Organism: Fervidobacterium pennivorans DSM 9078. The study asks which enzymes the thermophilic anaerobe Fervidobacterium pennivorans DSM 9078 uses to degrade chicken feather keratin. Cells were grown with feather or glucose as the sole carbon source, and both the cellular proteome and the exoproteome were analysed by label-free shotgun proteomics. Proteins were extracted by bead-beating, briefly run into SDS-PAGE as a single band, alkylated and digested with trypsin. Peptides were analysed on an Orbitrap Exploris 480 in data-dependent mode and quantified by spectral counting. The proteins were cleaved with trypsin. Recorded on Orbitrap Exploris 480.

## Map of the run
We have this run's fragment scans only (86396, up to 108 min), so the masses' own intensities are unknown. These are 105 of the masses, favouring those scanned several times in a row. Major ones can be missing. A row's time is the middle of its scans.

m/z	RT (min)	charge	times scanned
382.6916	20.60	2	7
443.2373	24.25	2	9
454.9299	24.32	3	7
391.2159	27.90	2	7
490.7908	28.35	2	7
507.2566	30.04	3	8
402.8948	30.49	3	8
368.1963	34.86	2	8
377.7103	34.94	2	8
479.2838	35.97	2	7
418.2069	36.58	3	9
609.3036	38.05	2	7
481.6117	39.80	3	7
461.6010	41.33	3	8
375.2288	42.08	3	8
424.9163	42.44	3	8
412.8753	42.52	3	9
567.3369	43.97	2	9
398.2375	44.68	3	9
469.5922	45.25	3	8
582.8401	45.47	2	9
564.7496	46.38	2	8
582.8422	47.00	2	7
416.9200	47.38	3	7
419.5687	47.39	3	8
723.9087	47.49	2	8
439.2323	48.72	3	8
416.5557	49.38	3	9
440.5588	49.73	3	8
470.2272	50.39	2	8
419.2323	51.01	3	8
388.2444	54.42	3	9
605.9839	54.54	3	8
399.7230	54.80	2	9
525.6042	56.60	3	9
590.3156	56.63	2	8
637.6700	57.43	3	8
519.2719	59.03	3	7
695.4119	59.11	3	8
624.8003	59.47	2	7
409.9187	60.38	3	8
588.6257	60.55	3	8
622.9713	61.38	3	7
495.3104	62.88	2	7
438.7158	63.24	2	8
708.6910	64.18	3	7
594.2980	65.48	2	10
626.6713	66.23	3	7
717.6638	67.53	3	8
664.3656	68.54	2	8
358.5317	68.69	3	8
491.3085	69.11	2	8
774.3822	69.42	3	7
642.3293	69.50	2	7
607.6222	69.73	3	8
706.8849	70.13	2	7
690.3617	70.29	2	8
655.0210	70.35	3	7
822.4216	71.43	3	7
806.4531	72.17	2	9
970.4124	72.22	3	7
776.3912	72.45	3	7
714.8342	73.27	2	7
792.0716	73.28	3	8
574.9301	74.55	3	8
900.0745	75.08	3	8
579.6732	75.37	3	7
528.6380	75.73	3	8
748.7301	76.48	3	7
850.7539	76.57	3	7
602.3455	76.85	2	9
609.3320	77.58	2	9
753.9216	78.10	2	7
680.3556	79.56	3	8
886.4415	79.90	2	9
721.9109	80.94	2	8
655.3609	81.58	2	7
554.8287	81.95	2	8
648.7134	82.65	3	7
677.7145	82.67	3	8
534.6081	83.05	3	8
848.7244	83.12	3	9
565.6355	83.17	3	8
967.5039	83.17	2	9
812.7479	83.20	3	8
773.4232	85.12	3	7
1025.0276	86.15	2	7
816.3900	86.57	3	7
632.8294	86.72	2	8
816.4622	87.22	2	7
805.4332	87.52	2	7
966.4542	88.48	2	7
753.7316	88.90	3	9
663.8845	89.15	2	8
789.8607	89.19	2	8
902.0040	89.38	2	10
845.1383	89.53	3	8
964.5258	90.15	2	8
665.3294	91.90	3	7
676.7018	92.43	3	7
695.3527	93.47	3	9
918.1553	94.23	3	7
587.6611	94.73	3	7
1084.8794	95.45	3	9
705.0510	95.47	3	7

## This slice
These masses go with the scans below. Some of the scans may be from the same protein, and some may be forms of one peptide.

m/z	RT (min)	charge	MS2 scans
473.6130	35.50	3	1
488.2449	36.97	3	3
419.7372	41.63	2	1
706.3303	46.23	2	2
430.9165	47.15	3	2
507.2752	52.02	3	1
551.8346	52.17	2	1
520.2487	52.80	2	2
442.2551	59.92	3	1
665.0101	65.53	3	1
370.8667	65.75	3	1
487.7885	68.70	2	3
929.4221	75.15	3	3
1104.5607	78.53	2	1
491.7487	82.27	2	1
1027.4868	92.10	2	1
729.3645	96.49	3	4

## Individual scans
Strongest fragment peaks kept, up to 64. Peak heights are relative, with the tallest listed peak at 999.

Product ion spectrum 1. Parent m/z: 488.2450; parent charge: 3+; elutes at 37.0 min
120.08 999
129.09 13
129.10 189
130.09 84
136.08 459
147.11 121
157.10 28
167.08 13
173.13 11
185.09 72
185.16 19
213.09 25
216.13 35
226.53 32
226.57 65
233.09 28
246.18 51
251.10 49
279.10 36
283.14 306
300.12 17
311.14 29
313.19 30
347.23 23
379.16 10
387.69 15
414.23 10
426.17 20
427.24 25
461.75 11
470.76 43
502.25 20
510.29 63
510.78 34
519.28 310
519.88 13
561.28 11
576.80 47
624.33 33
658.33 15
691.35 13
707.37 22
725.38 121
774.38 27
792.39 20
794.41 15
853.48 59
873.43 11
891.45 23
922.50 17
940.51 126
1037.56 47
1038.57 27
Best candidate: FYDPSKTNYTVK (0.99)
Assignments: 120.08 -> Imm-F, 129.10 -> y1-H2O, 130.09 -> y1-NH3, 136.08 -> Imm-Y, 147.11 -> y1, 157.10 -> int PS-CO, 167.08 -> int PS-H2O, 185.09 -> int PS, 213.09 -> int DP, 216.13 -> int SK, 246.18 -> y2, 251.10 -> int YD-CO, 279.10 -> int YD, 283.14 -> a2, 300.12 -> int DPS, 311.14 -> b2, 313.19 -> int PSK, 347.23 -> y3, 379.16 -> int TNY, 414.23 -> int PSKT, 426.17 -> b3, 427.24 -> y7++, 461.75 -> y8-H2O++, 470.76 -> y8++, 510.29 -> y4, 510.78 -> y9-NH3++, 519.28 -> y9++, 576.80 -> y10++, 624.33 -> y5, 658.33 -> y11++, 707.37 -> y6-H2O, 725.38 -> y6, 853.48 -> y7, 922.50 -> y8-H2O, 940.51 -> y8, 1037.56 -> y9

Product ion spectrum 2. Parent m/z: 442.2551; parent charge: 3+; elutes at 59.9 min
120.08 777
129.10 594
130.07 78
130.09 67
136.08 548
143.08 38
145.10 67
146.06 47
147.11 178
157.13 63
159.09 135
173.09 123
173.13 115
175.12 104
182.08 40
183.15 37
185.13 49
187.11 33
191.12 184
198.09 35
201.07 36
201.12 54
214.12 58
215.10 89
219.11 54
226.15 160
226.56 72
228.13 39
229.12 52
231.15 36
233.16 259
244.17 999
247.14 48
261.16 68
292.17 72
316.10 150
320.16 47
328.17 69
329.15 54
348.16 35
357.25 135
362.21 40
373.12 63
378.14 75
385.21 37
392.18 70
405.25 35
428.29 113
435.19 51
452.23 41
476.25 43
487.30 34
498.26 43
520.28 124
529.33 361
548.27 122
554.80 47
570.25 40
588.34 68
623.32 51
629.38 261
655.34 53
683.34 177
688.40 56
Best candidate: YKIDYITALPK (0.99)
Assignments: 129.10 -> y1-H2O, 130.09 -> y1-NH3, 136.08 -> Imm-Y, 147.11 -> y1, 226.15 -> y2-H2O, 244.17 -> y2, 292.17 -> b2, 357.25 -> y3, 392.18 -> int IDY, 405.25 -> b3, 428.29 -> y4, 520.28 -> b4, 529.33 -> y5, 655.34 -> a5, 683.34 -> b5

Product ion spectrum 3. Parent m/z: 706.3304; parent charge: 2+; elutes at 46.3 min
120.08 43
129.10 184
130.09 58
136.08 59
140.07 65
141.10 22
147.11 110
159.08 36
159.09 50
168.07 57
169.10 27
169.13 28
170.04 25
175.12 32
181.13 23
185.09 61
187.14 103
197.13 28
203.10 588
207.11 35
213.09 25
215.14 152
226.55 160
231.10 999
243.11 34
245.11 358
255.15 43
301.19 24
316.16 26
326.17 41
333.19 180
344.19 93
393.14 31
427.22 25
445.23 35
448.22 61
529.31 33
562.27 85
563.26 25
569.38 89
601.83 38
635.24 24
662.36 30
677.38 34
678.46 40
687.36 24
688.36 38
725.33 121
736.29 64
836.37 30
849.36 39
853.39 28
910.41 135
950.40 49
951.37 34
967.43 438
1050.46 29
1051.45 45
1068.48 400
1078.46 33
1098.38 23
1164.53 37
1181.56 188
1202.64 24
Best candidate: TELTGGQYNDWK (0.99)
Assignments: 129.10 -> y1-H2O, 130.09 -> y1-NH3, 136.08 -> Imm-Y, 147.11 -> y1, 159.08 -> int TG, 159.09 -> Imm-W, 187.14 -> int LT-CO, 197.13 -> int LT-H2O, 203.10 -> a2, 213.09 -> b2-H2O, 215.14 -> int LT, 231.10 -> b2, 243.11 -> int GGQ, 326.17 -> b3-H2O, 333.19 -> y2, 393.14 -> int YND, 427.22 -> b4-H2O, 445.23 -> b4, 448.22 -> y3, 562.27 -> y4, 725.33 -> y5, 836.37 -> y6-NH3, 853.39 -> y6, 910.41 -> y7, 950.40 -> y8-NH3, 967.43 -> y8, 1050.46 -> y9-H2O, 1051.45 -> y9-NH3, 1068.48 -> y9, 1164.53 -> y10-NH3, 1181.56 -> y10

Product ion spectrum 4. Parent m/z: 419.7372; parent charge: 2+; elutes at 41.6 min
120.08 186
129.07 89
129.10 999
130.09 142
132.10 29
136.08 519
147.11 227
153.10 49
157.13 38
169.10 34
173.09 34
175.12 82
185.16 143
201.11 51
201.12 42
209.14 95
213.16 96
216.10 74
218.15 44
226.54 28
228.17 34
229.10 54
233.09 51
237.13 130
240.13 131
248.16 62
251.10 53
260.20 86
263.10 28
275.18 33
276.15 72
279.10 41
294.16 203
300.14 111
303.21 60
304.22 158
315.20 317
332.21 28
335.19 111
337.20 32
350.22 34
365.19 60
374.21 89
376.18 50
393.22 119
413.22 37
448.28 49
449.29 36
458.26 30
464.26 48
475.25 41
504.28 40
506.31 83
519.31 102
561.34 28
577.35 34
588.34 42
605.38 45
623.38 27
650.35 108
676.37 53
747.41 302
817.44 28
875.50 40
Best candidate: no peptide assigned

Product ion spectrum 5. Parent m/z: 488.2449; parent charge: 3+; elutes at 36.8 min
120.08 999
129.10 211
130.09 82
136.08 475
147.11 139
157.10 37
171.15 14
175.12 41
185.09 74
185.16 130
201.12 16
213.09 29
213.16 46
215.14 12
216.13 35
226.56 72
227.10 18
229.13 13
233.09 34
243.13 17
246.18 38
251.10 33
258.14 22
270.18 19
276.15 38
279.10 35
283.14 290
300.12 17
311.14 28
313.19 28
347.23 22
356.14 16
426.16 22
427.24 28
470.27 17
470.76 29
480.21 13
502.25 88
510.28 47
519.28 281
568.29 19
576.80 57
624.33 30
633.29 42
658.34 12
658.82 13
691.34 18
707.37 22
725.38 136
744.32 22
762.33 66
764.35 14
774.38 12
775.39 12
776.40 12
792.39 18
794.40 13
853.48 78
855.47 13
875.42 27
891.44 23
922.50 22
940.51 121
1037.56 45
The same precursor as scan 1 and at about the same time. Shared peaks include scan 1's y7, y7++, y8, y8++, y9, y9++, y10++ and y11++.
Best candidate: FYDPSKTNYTVK (0.99)
Assignments: 120.08 -> Imm-F, 129.10 -> y1-H2O, 130.09 -> y1-NH3, 136.08 -> Imm-Y, 147.11 -> y1, 157.10 -> int PS-CO, 185.09 -> int PS, 201.12 -> int TV, 213.09 -> int DP, 216.13 -> int SK, 246.18 -> y2, 251.10 -> int YD-CO, 279.10 -> int YD, 283.14 -> a2, 300.12 -> int DPS, 311.14 -> b2, 313.19 -> int PSK, 347.23 -> y3, 426.16 -> b3, 427.24 -> y7++, 470.76 -> y8++, 480.21 -> int TNYT, 510.28 -> y4, 519.28 -> y9++, 568.29 -> y10-NH3++, 576.80 -> y10++, 624.33 -> y5, 658.34 -> y11++, 658.82 -> b11++, 691.34 -> int PSKTNY, 707.37 -> y6-H2O, 725.38 -> y6, 853.48 -> y7, 922.50 -> y8-H2O, 940.51 -> y8, 1037.56 -> y9

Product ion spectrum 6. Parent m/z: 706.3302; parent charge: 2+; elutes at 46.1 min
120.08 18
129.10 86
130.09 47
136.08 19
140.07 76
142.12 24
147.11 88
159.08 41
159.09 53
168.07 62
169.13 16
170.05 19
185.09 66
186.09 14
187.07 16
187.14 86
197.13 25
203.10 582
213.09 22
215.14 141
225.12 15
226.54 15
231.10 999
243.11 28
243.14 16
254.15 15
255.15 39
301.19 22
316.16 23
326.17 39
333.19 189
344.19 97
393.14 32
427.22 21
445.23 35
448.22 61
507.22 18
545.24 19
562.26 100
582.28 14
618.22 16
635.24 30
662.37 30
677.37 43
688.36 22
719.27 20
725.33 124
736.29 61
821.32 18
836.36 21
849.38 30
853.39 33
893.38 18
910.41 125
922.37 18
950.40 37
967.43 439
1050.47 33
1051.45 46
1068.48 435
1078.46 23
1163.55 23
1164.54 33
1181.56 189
The same precursor as scan 3 and at about the same time. The peaks in common include that scan's y3, y4, y5, y6, y7, y8, y9 and y10.
Best candidate: TELTGGQYNDWK (0.99)
Assignments: 129.10 -> y1-H2O, 130.09 -> y1-NH3, 136.08 -> Imm-Y, 147.11 -> y1, 159.08 -> int TG, 159.09 -> Imm-W, 186.09 -> int GQ, 187.14 -> int LT-CO, 197.13 -> int LT-H2O, 203.10 -> a2, 213.09 -> b2-H2O, 215.14 -> int LT, 225.12 -> int EL-H2O, 231.10 -> b2, 243.11 -> int GGQ, 243.14 -> int EL, 326.17 -> b3-H2O, 333.19 -> y2, 393.14 -> int YND, 427.22 -> b4-H2O, 445.23 -> b4, 448.22 -> y3, 545.24 -> y4-NH3, 562.26 -> y4, 582.28 -> y10-H2O++, 725.33 -> y5, 836.36 -> y6-NH3, 853.39 -> y6, 893.38 -> y7-NH3, 910.41 -> y7, 950.40 -> y8-NH3, 967.43 -> y8, 1050.47 -> y9-H2O, 1051.45 -> y9-NH3, 1068.48 -> y9, 1163.55 -> y10-H2O, 1164.54 -> y10-NH3, 1181.56 -> y10

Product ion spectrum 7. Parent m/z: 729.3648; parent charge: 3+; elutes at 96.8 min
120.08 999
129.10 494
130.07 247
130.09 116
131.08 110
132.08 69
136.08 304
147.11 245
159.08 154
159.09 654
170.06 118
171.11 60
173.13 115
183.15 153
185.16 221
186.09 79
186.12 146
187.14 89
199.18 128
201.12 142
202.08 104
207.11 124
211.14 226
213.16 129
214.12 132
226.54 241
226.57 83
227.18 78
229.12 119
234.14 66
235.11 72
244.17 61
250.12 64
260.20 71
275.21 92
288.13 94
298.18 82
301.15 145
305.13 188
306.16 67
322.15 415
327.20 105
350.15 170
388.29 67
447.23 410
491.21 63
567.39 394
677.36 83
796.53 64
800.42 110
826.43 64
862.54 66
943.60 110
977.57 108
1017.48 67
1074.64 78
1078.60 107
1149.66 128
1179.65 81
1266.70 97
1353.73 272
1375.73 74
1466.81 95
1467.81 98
Best candidate: WYWFQDGEMFTKPPILK (0.99)
Assignments: 120.08 -> Imm-F, 129.10 -> y1-H2O, 130.09 -> y1-NH3, 136.08 -> Imm-Y, 147.11 -> y1, 159.09 -> Imm-W, 187.14 -> y3++, 260.20 -> y2, 322.15 -> a2, 327.20 -> int TKP, 350.15 -> b2, 567.39 -> y5, 796.53 -> y7, 943.60 -> y8, 1074.64 -> y9, 1375.73 -> y12
Another precursor seems to contribute: ASFSNVLLSSTTDFDIVIKK [z=3] - 159.08 -> b2, 275.21 -> y2, 388.29 -> y3, 862.54 -> y7, 977.57 -> y8, 1266.70 -> y11, 1353.73 -> y12, 1466.81 -> y13

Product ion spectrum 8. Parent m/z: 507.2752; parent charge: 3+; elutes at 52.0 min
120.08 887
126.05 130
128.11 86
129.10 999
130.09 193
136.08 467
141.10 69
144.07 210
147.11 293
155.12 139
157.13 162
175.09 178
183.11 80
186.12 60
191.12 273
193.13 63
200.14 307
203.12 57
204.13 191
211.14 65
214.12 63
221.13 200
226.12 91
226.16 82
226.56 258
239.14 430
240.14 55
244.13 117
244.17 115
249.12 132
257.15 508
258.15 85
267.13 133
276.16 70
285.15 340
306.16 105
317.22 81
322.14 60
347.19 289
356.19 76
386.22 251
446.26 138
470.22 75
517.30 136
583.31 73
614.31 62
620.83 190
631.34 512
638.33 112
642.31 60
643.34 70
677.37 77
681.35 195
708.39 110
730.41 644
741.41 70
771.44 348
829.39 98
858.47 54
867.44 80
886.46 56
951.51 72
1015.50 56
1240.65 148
Best candidate: NIQNVDKYDILGK (0.99)
Assignments: 129.10 -> y1-H2O, 130.09 -> y1-NH3, 136.08 -> Imm-Y, 147.11 -> y1, 186.12 -> y2-H2O, 200.14 -> a2, 204.13 -> y2, 317.22 -> y3, 356.19 -> b3, 638.33 -> y11-NH3++, 708.39 -> y6, 951.51 -> y8

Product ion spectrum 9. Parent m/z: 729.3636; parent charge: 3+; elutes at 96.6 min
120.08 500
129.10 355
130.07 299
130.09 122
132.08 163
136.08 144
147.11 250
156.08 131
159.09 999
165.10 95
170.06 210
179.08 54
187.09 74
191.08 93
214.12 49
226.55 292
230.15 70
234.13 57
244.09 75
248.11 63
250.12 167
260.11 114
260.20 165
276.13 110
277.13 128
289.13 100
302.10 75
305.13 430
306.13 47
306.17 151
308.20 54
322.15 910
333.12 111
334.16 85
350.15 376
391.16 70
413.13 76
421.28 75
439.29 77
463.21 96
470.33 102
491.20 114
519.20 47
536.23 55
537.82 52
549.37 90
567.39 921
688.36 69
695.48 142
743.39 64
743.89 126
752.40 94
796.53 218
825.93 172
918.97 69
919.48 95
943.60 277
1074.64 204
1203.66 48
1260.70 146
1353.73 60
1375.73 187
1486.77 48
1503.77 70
Same precursor as scan 7 and at about the same time. The peaks in common include that scan's b2, y1, y2, y5, y7, y8, y9 and y12.
Best candidate: WYWFQDGEMFTKPPILK (0.99)
Assignments: 120.08 -> Imm-F, 129.10 -> y1-H2O, 130.09 -> y1-NH3, 136.08 -> Imm-Y, 147.11 -> y1, 159.09 -> Imm-W, 230.15 -> int TK, 244.09 -> int QD, 260.20 -> y2, 276.13 -> int FQ, 302.10 -> int DGE, 308.20 -> int PPI, 322.15 -> a2, 350.15 -> b2, 391.16 -> int FQD, 421.28 -> int PPIL, 470.33 -> y4, 536.23 -> b3, 537.82 -> y9++, 567.39 -> y5, 688.36 -> y12++, 695.48 -> y6, 743.39 -> y13-H2O++, 743.89 -> y13-NH3++, 752.40 -> y13++, 796.53 -> y7, 825.93 -> y14++, 918.97 -> y15++, 919.48 -> y15++ 13C, 943.60 -> y8, 1074.64 -> y9, 1260.70 -> y11, 1375.73 -> y12, 1486.77 -> y13-NH3, 1503.77 -> y13

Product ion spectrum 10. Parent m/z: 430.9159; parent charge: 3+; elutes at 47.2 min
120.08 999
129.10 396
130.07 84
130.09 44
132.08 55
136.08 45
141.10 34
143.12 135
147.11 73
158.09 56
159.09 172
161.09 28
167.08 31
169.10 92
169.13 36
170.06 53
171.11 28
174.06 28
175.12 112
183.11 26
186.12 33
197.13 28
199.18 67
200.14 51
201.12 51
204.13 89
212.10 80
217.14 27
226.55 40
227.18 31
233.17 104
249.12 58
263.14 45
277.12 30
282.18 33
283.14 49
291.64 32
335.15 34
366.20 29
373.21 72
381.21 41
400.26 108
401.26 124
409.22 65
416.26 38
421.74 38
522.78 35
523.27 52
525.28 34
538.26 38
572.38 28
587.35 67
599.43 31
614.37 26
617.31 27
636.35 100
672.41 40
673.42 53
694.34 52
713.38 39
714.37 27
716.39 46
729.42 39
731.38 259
Best candidate: FLSTIDKLPEK (0.70)
Assignments: 120.08 -> Imm-F, 129.10 -> y1-H2O, 130.09 -> y1-NH3, 147.11 -> y1, 233.17 -> a2, 373.21 -> y3, 729.42 -> y6

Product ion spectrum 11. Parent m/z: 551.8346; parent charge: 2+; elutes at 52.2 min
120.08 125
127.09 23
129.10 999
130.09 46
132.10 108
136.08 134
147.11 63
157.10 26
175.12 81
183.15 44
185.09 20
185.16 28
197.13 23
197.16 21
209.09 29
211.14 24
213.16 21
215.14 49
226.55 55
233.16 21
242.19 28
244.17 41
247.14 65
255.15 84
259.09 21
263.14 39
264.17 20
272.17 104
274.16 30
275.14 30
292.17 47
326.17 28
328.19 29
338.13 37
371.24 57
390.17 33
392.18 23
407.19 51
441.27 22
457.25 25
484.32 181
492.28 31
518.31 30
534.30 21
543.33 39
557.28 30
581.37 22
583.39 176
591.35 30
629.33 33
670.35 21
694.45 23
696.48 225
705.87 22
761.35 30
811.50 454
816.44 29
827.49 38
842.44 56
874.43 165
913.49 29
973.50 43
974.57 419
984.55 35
Best candidate: KYDLVLVPR (0.99)
Assignments: 136.08 -> Imm-Y, 175.12 -> y1, 185.16 -> int LV-CO, 197.13 -> int VP, 213.16 -> int LV, 255.15 -> y2-NH3, 264.17 -> a2, 272.17 -> y2, 274.16 -> b2-H2O, 275.14 -> b2-NH3, 292.17 -> b2, 328.19 -> int DLV, 371.24 -> y3, 390.17 -> b3-NH3, 392.18 -> int YDL, 407.19 -> b3, 484.32 -> y4, 543.33 -> precursor-NH3++, 583.39 -> y5, 696.48 -> y6, 811.50 -> y7, 974.57 -> y8

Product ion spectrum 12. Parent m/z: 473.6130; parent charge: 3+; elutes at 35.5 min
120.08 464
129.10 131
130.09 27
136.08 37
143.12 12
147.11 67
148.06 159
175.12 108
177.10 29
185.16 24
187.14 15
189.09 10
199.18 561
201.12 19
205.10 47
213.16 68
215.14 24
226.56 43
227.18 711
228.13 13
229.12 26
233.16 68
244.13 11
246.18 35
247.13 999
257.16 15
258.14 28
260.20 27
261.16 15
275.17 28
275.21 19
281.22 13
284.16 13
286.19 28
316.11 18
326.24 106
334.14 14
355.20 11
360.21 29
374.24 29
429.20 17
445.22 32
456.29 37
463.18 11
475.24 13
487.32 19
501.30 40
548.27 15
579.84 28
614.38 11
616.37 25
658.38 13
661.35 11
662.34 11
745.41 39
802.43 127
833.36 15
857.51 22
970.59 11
Best candidate: FLSTIDKLPEKK (0.99)
Assignments: 120.08 -> Imm-F, 129.10 -> y1-H2O, 130.09 -> y1-NH3, 147.11 -> y1, 233.16 -> a2, 261.16 -> b2, 275.21 -> y2, 501.30 -> y4, 579.84 -> y10++, 614.38 -> y5, 857.51 -> y7, 970.59 -> y8

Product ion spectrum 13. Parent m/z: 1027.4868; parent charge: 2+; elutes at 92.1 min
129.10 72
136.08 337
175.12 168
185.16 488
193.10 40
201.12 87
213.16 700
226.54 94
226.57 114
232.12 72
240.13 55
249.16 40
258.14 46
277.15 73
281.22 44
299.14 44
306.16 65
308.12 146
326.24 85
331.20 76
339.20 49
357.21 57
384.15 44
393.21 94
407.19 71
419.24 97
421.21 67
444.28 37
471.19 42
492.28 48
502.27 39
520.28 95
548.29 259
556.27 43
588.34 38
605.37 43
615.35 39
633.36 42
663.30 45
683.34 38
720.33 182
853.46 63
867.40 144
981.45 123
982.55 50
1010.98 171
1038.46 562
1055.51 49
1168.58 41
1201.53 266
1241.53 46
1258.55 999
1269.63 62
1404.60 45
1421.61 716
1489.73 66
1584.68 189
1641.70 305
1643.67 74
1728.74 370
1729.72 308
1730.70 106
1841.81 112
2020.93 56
Best candidate: VLLSGYYGYGNFGDELMR (0.99)
Assignments: 136.08 -> Imm-Y, 175.12 -> y1, 185.16 -> a2, 201.12 -> int LS, 213.16 -> b2, 240.13 -> int LSG-H2O, 258.14 -> int LSG, 306.16 -> y2, 308.12 -> int SGY, 326.24 -> b3, 384.15 -> int GYY, 419.24 -> y3, 421.21 -> int LSGY, 471.19 -> int SGYY, 548.29 -> y4, 605.37 -> a6, 615.35 -> b6-H2O, 633.36 -> b6, 663.30 -> y5, 720.33 -> y6, 867.40 -> y7, 981.45 -> y8, 1038.46 -> y9, 1055.51 -> b10-H2O, 1201.53 -> y10, 1241.53 -> y11-NH3, 1258.55 -> y11, 1421.61 -> y12, 1584.68 -> y13, 1641.70 -> y14, 1728.74 -> y15, 1841.81 -> y16

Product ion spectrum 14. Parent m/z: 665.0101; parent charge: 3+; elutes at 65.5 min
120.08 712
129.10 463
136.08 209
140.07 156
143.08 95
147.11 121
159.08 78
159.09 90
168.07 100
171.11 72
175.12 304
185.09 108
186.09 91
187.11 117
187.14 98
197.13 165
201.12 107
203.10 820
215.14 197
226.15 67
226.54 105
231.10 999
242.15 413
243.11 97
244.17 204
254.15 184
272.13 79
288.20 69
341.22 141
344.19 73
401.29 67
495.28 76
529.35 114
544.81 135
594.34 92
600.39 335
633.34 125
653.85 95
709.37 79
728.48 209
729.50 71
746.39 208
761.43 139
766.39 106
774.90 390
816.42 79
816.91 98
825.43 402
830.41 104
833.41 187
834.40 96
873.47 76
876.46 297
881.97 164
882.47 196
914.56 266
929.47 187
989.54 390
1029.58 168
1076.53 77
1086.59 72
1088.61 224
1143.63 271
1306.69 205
Against scan 3, the neutral mass is about 581.36 Da heavier. Recurring here: that scan's b2. Moved by the same mass: that scan's y1 to 728.48 (y6 here), y2 to 914.56 (y7 here), y3 to 1029.58 (y8 here), y4 to 1143.63 (y9 here), y5 to 1306.69 (y10 here).
Best candidate: TELTGGQYNDWKAQLLR (0.99)
Assignments: 136.08 -> Imm-Y, 159.08 -> int TG, 159.09 -> Imm-W, 175.12 -> y1, 186.09 -> int GQ, 187.14 -> int LT-CO, 197.13 -> int LT-H2O, 203.10 -> a2, 215.14 -> int LT, 231.10 -> b2, 242.15 -> int QL, 243.11 -> int GGQ, 288.20 -> y2, 401.29 -> y3, 529.35 -> y4, 600.39 -> y5, 653.85 -> y10++, 709.37 -> y11-NH3++, 728.48 -> y6, 746.39 -> y12++, 766.39 -> y13-NH3++, 774.90 -> y13++, 816.42 -> y14-H2O++, 816.91 -> y14-NH3++, 825.43 -> y14++, 881.97 -> y15++, 882.47 -> y15++ 13C, 914.56 -> y7, 1029.58 -> y8, 1143.63 -> y9, 1306.69 -> y10

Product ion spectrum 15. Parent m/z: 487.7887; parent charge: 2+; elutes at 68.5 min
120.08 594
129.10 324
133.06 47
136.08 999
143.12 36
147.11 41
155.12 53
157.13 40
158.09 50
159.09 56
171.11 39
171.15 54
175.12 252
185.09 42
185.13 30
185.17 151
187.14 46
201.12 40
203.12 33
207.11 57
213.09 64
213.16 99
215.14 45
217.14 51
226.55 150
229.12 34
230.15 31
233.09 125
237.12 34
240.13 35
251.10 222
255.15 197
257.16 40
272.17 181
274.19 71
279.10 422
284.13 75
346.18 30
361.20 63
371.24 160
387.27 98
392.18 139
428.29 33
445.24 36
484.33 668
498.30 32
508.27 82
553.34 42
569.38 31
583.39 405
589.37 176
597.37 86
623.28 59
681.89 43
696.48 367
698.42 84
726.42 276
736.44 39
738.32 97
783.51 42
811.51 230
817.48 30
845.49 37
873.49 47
Relative to scan 11, the neutral mass is about 128.09 Da lighter. Recurring here: that scan's y1, y2, y3, y4, y5, y6 and y7. Shifted by that mass: scan 11's b3 to 279.10 (b2 here).
Best candidate: YDLVLVPR (0.99)
Assignments: 136.08 -> Imm-Y, 158.09 -> y1-NH3, 175.12 -> y1, 185.17 -> int LV-CO, 201.12 -> int DL-CO, 213.16 -> int LV, 229.12 -> int DL, 251.10 -> a2, 255.15 -> y2-NH3, 272.17 -> y2, 279.10 -> b2, 371.24 -> y3, 392.18 -> b3, 484.33 -> y4, 583.39 -> y5, 696.48 -> y6, 811.51 -> y7
Another precursor seems to contribute: VVRIEEFTTLVR [z=3] - 274.19 -> y2, 387.27 -> y3, 589.37 -> y5, 597.37 -> b5, 726.42 -> b6, 736.44 -> y6, 873.49 -> b7

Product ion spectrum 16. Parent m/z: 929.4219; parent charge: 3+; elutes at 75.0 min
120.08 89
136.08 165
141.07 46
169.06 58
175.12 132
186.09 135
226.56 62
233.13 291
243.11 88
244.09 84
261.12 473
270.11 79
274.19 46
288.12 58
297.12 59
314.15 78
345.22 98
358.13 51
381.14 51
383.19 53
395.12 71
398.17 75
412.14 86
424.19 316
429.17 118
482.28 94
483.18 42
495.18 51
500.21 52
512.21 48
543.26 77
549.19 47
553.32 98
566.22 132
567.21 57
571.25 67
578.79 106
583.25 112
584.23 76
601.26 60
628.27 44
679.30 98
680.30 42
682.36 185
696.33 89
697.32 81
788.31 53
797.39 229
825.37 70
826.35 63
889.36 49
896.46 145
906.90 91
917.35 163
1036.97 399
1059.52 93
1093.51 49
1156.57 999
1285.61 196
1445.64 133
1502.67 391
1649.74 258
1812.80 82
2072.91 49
Best candidate: ANQDATIPYYFGC[Carbamidomethyl]EPYVDEAHAVR (0.99)
Assignments: 120.08 -> Imm-F, 136.08 -> Imm-Y, 169.06 -> b2-NH3, 175.12 -> y1, 186.09 -> b2, 233.13 -> int PY-CO, 243.11 -> int NQ, 244.09 -> int QD, 261.12 -> int PY, 270.11 -> int DAT-H2O, 274.19 -> y2, 288.12 -> int DAT, 297.12 -> b3-NH3, 314.15 -> b3, 345.22 -> y3, 358.13 -> int NQD, 412.14 -> b4-NH3, 424.19 -> int PYY, 429.17 -> b4, 482.28 -> y4, 483.18 -> b5-NH3, 500.21 -> b5, 553.32 -> y5, 571.25 -> int PYYF, 578.79 -> y10++, 583.25 -> b6-H2O, 584.23 -> b6-NH3, 601.26 -> b6, 628.27 -> int PYYFG, 682.36 -> y6, 696.33 -> b7-H2O, 788.31 -> int PYYFGC[Carbamidomethyl], 797.39 -> y7, 825.37 -> y14++, 896.46 -> y8, 906.90 -> y15++, 1036.97 -> y17++, 1059.52 -> y9, 1093.51 -> y18++, 1156.57 -> y10, 1285.61 -> y11, 1445.64 -> y12, 1502.67 -> y13, 1649.74 -> y14, 1812.80 -> y15, 2072.91 -> y17

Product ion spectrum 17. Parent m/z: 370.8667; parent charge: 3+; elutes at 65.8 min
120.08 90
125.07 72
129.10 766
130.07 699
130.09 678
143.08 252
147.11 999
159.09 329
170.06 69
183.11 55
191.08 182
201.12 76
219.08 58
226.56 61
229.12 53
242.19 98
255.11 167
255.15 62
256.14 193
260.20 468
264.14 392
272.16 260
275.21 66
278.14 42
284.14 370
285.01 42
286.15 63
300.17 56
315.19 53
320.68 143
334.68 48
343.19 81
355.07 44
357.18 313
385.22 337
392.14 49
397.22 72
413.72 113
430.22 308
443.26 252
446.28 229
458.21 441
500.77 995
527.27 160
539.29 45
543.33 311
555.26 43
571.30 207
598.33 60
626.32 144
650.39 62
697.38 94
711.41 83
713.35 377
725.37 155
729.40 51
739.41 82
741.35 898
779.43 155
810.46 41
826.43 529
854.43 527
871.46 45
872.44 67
Best candidate: LSMEDFLKK (0.99)
Assignments: 120.08 -> Imm-F, 129.10 -> y1-H2O, 130.09 -> y1-NH3, 147.11 -> y1, 183.11 -> b2-H2O, 201.12 -> b2, 275.21 -> y2, 650.39 -> y5, 779.43 -> y6

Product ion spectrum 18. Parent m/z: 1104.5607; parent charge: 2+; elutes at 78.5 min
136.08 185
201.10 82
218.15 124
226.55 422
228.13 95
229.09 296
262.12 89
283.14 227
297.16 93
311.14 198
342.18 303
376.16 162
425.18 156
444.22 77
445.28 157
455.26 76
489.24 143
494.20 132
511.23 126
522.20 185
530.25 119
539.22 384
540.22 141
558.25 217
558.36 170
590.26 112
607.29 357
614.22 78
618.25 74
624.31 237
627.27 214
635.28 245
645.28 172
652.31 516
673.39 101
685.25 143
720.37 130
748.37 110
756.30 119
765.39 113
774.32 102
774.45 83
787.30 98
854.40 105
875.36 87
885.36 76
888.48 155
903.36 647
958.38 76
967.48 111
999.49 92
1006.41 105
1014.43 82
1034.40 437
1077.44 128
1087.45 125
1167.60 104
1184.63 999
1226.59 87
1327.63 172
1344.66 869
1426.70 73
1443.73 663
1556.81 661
Best candidate: YFNNIIVC[Carbamidomethyl]PAQNTDINIAK (0.99)
Assignments: 136.08 -> Imm-Y, 201.10 -> int NN-CO, 218.15 -> y2, 228.13 -> int NI, 229.09 -> int NN, 262.12 -> int FN, 283.14 -> a2, 297.16 -> int PAQ, 311.14 -> b2, 342.18 -> int NNI, 376.16 -> int FNN, 425.18 -> b3, 445.28 -> y4, 455.26 -> int NNII, 489.24 -> int FNNI, 511.23 -> a4, 522.20 -> b4-NH3, 539.22 -> b4, 558.36 -> y5, 624.31 -> a5, 627.27 -> int PAQNTD, 635.28 -> b5-NH3, 652.31 -> b5, 673.39 -> y6, 748.37 -> b6-NH3, 765.39 -> b6, 888.48 -> y8, 1167.60 -> y11-NH3, 1184.63 -> y11, 1327.63 -> y12-NH3, 1344.66 -> y12, 1426.70 -> y13-NH3, 1443.73 -> y13, 1556.81 -> y14

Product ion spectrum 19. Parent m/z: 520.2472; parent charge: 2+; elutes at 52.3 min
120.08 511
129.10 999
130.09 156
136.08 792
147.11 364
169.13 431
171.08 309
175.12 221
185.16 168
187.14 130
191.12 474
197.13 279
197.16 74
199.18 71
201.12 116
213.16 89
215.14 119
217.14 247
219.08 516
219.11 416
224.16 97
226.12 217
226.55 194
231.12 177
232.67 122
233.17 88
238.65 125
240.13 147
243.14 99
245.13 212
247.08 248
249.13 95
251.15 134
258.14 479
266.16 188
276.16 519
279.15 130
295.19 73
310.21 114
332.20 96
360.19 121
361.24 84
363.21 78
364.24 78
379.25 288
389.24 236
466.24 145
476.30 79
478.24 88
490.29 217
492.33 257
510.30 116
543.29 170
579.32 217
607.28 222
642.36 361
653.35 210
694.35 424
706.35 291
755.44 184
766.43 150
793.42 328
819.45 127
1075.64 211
Best candidate: DMVDIYQR (0.99)
Assignments: 136.08 -> Imm-Y, 175.12 -> y1, 219.08 -> a2, 247.08 -> b2, 466.24 -> y3, 579.32 -> y4, 694.35 -> y5, 793.42 -> y6

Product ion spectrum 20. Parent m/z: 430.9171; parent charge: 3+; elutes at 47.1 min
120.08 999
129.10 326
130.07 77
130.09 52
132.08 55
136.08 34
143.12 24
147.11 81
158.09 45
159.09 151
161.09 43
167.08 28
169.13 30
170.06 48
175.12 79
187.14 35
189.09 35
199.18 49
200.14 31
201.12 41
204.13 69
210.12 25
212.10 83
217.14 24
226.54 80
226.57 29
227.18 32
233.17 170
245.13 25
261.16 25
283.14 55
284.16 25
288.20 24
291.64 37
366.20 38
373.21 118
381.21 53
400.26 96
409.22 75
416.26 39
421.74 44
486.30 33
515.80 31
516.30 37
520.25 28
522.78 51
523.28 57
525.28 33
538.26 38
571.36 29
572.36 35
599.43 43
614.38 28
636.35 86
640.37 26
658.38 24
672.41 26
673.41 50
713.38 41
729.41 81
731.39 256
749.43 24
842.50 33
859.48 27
Against scan 12, this peptide measures about 128.09 Da lighter. Recurring here: scan 12's b2 and y1. Moved by the same mass, divided by the ion's charge: that scan's y4 to 373.21 (y3 here), y5 to 486.30 (y4 here), y7 to 729.41 (y6 here), y8 to 842.50 (y7 here), y10++ to 515.80 (y9++ here).
Best candidate: FLSTIDKLPEK (0.90)
Assignments: 120.08 -> Imm-F, 129.10 -> y1-H2O, 130.07 -> y2-NH3++, 130.09 -> y1-NH3, 147.11 -> y1, 233.17 -> a2, 261.16 -> b2, 373.21 -> y3, 486.30 -> y4, 515.80 -> y9++, 516.30 -> y9++ 13C, 614.38 -> y5, 729.41 -> y6, 842.50 -> y7

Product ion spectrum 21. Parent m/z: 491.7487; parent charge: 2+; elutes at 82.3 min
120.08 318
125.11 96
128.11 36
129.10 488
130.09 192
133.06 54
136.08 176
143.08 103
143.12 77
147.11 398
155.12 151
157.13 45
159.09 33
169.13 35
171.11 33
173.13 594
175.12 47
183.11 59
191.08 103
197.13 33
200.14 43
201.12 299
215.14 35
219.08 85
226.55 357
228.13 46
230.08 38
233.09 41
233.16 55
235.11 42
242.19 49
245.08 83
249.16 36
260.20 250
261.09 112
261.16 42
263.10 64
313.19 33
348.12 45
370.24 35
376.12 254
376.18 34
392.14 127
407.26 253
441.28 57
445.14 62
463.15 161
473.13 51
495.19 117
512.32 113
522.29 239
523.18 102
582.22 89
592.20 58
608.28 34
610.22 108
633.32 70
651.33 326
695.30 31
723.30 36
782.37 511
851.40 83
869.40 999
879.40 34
Compared with scan 17, the neutral mass is about 128.10 Da lighter. The peaks in common include that scan's b2 and y1. Shifted by that mass: scan 17's y5 to 522.29 (y4 here), y6 to 651.33 (y5 here).
Best candidate: LSMEDFLK (0.99)
Assignments: 120.08 -> Imm-F, 129.10 -> y1-H2O, 130.09 -> y1-NH3, 147.11 -> y1, 173.13 -> a2, 183.11 -> b2-H2O, 191.08 -> int SM-CO, 201.12 -> b2, 219.08 -> int SM, 233.09 -> int ME-CO, 233.16 -> int FL-CO, 235.11 -> int DF-CO, 242.19 -> y2-H2O, 245.08 -> int ED, 260.20 -> y2, 261.09 -> int ME, 261.16 -> int FL, 263.10 -> int DF, 348.12 -> int SME, 376.12 -> int MED, 376.18 -> int DFL, 392.14 -> int EDF, 407.26 -> y3, 463.15 -> int SMED, 522.29 -> y4, 523.18 -> int MEDF, 633.32 -> y5-H2O, 651.33 -> y5, 695.30 -> a6, 723.30 -> b6, 782.37 -> y6, 851.40 -> y7-H2O, 869.40 -> y7

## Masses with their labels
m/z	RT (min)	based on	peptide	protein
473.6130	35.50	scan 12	FLSTIDKLPEKK	Polysaccharide pyruvyl transferase domain-containing protein (H9UCG2)
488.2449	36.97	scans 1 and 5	FYDPSKTNYTVK	Lipoprotein (H9UAP8)
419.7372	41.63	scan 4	no label	-
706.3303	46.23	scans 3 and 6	TELTGGQYNDWK	Lipoprotein (H9UAP8)
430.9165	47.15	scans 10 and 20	FLSTIDKLPEK	Polysaccharide pyruvyl transferase domain-containing protein (H9UCG2)
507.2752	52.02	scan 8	NIQNVDKYDILGK	Polysaccharide pyruvyl transferase domain-containing protein (H9UCG2)
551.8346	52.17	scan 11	KYDLVLVPR	Polysaccharide pyruvyl transferase domain-containing protein (H9UCG2)
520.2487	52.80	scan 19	DMVDIYQR	Polysaccharide pyruvyl transferase domain-containing protein (H9UCG2)
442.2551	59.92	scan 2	YKIDYITALPK	Polysaccharide pyruvyl transferase domain-containing protein (H9UCG2)
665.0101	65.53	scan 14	TELTGGQYNDWKAQLLR	Lipoprotein (H9UAP8)
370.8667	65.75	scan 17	LSMEDFLKK	Polysaccharide pyruvyl transferase domain-containing protein (H9UCG2)
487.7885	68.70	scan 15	YDLVLVPR	Polysaccharide pyruvyl transferase domain-containing protein (H9UCG2)
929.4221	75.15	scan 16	ANQDATIPYYFGC[Carbamidomethyl]EPYVDEAHAVR	Lipoprotein (H9UAP8)
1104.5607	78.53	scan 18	YFNNIIVC[Carbamidomethyl]PAQNTDINIAK	Polysaccharide pyruvyl transferase domain-containing protein (H9UCG2)
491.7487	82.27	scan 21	LSMEDFLK	Polysaccharide pyruvyl transferase domain-containing protein (H9UCG2)
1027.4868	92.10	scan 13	VLLSGYYGYGNFGDELMR	Polysaccharide pyruvyl transferase domain-containing protein (H9UCG2)
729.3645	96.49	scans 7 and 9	WYWFQDGEMFTKPPILK	Lipoprotein (H9UAP8)

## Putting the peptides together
- Scans 1, 3, 5, 6, 7, 9, 14 and 16: 5 peptides of Lipoprotein (Ferpe_0451, H9UAP8). These scans cover residues 59-75, 85-113 and 118-141 of its 191 residues.
- Scans 2, 8, 11, 12, 13, 15, 17, 18, 19, 20 and 21: 11 peptides of Polysaccharide pyruvyl transferase domain-containing protein (Ferpe_1100, H9UCG2). These scans cover residues 3-40, 157-208 and 281-288 of its 328 residues. Scan 10 may belong here too.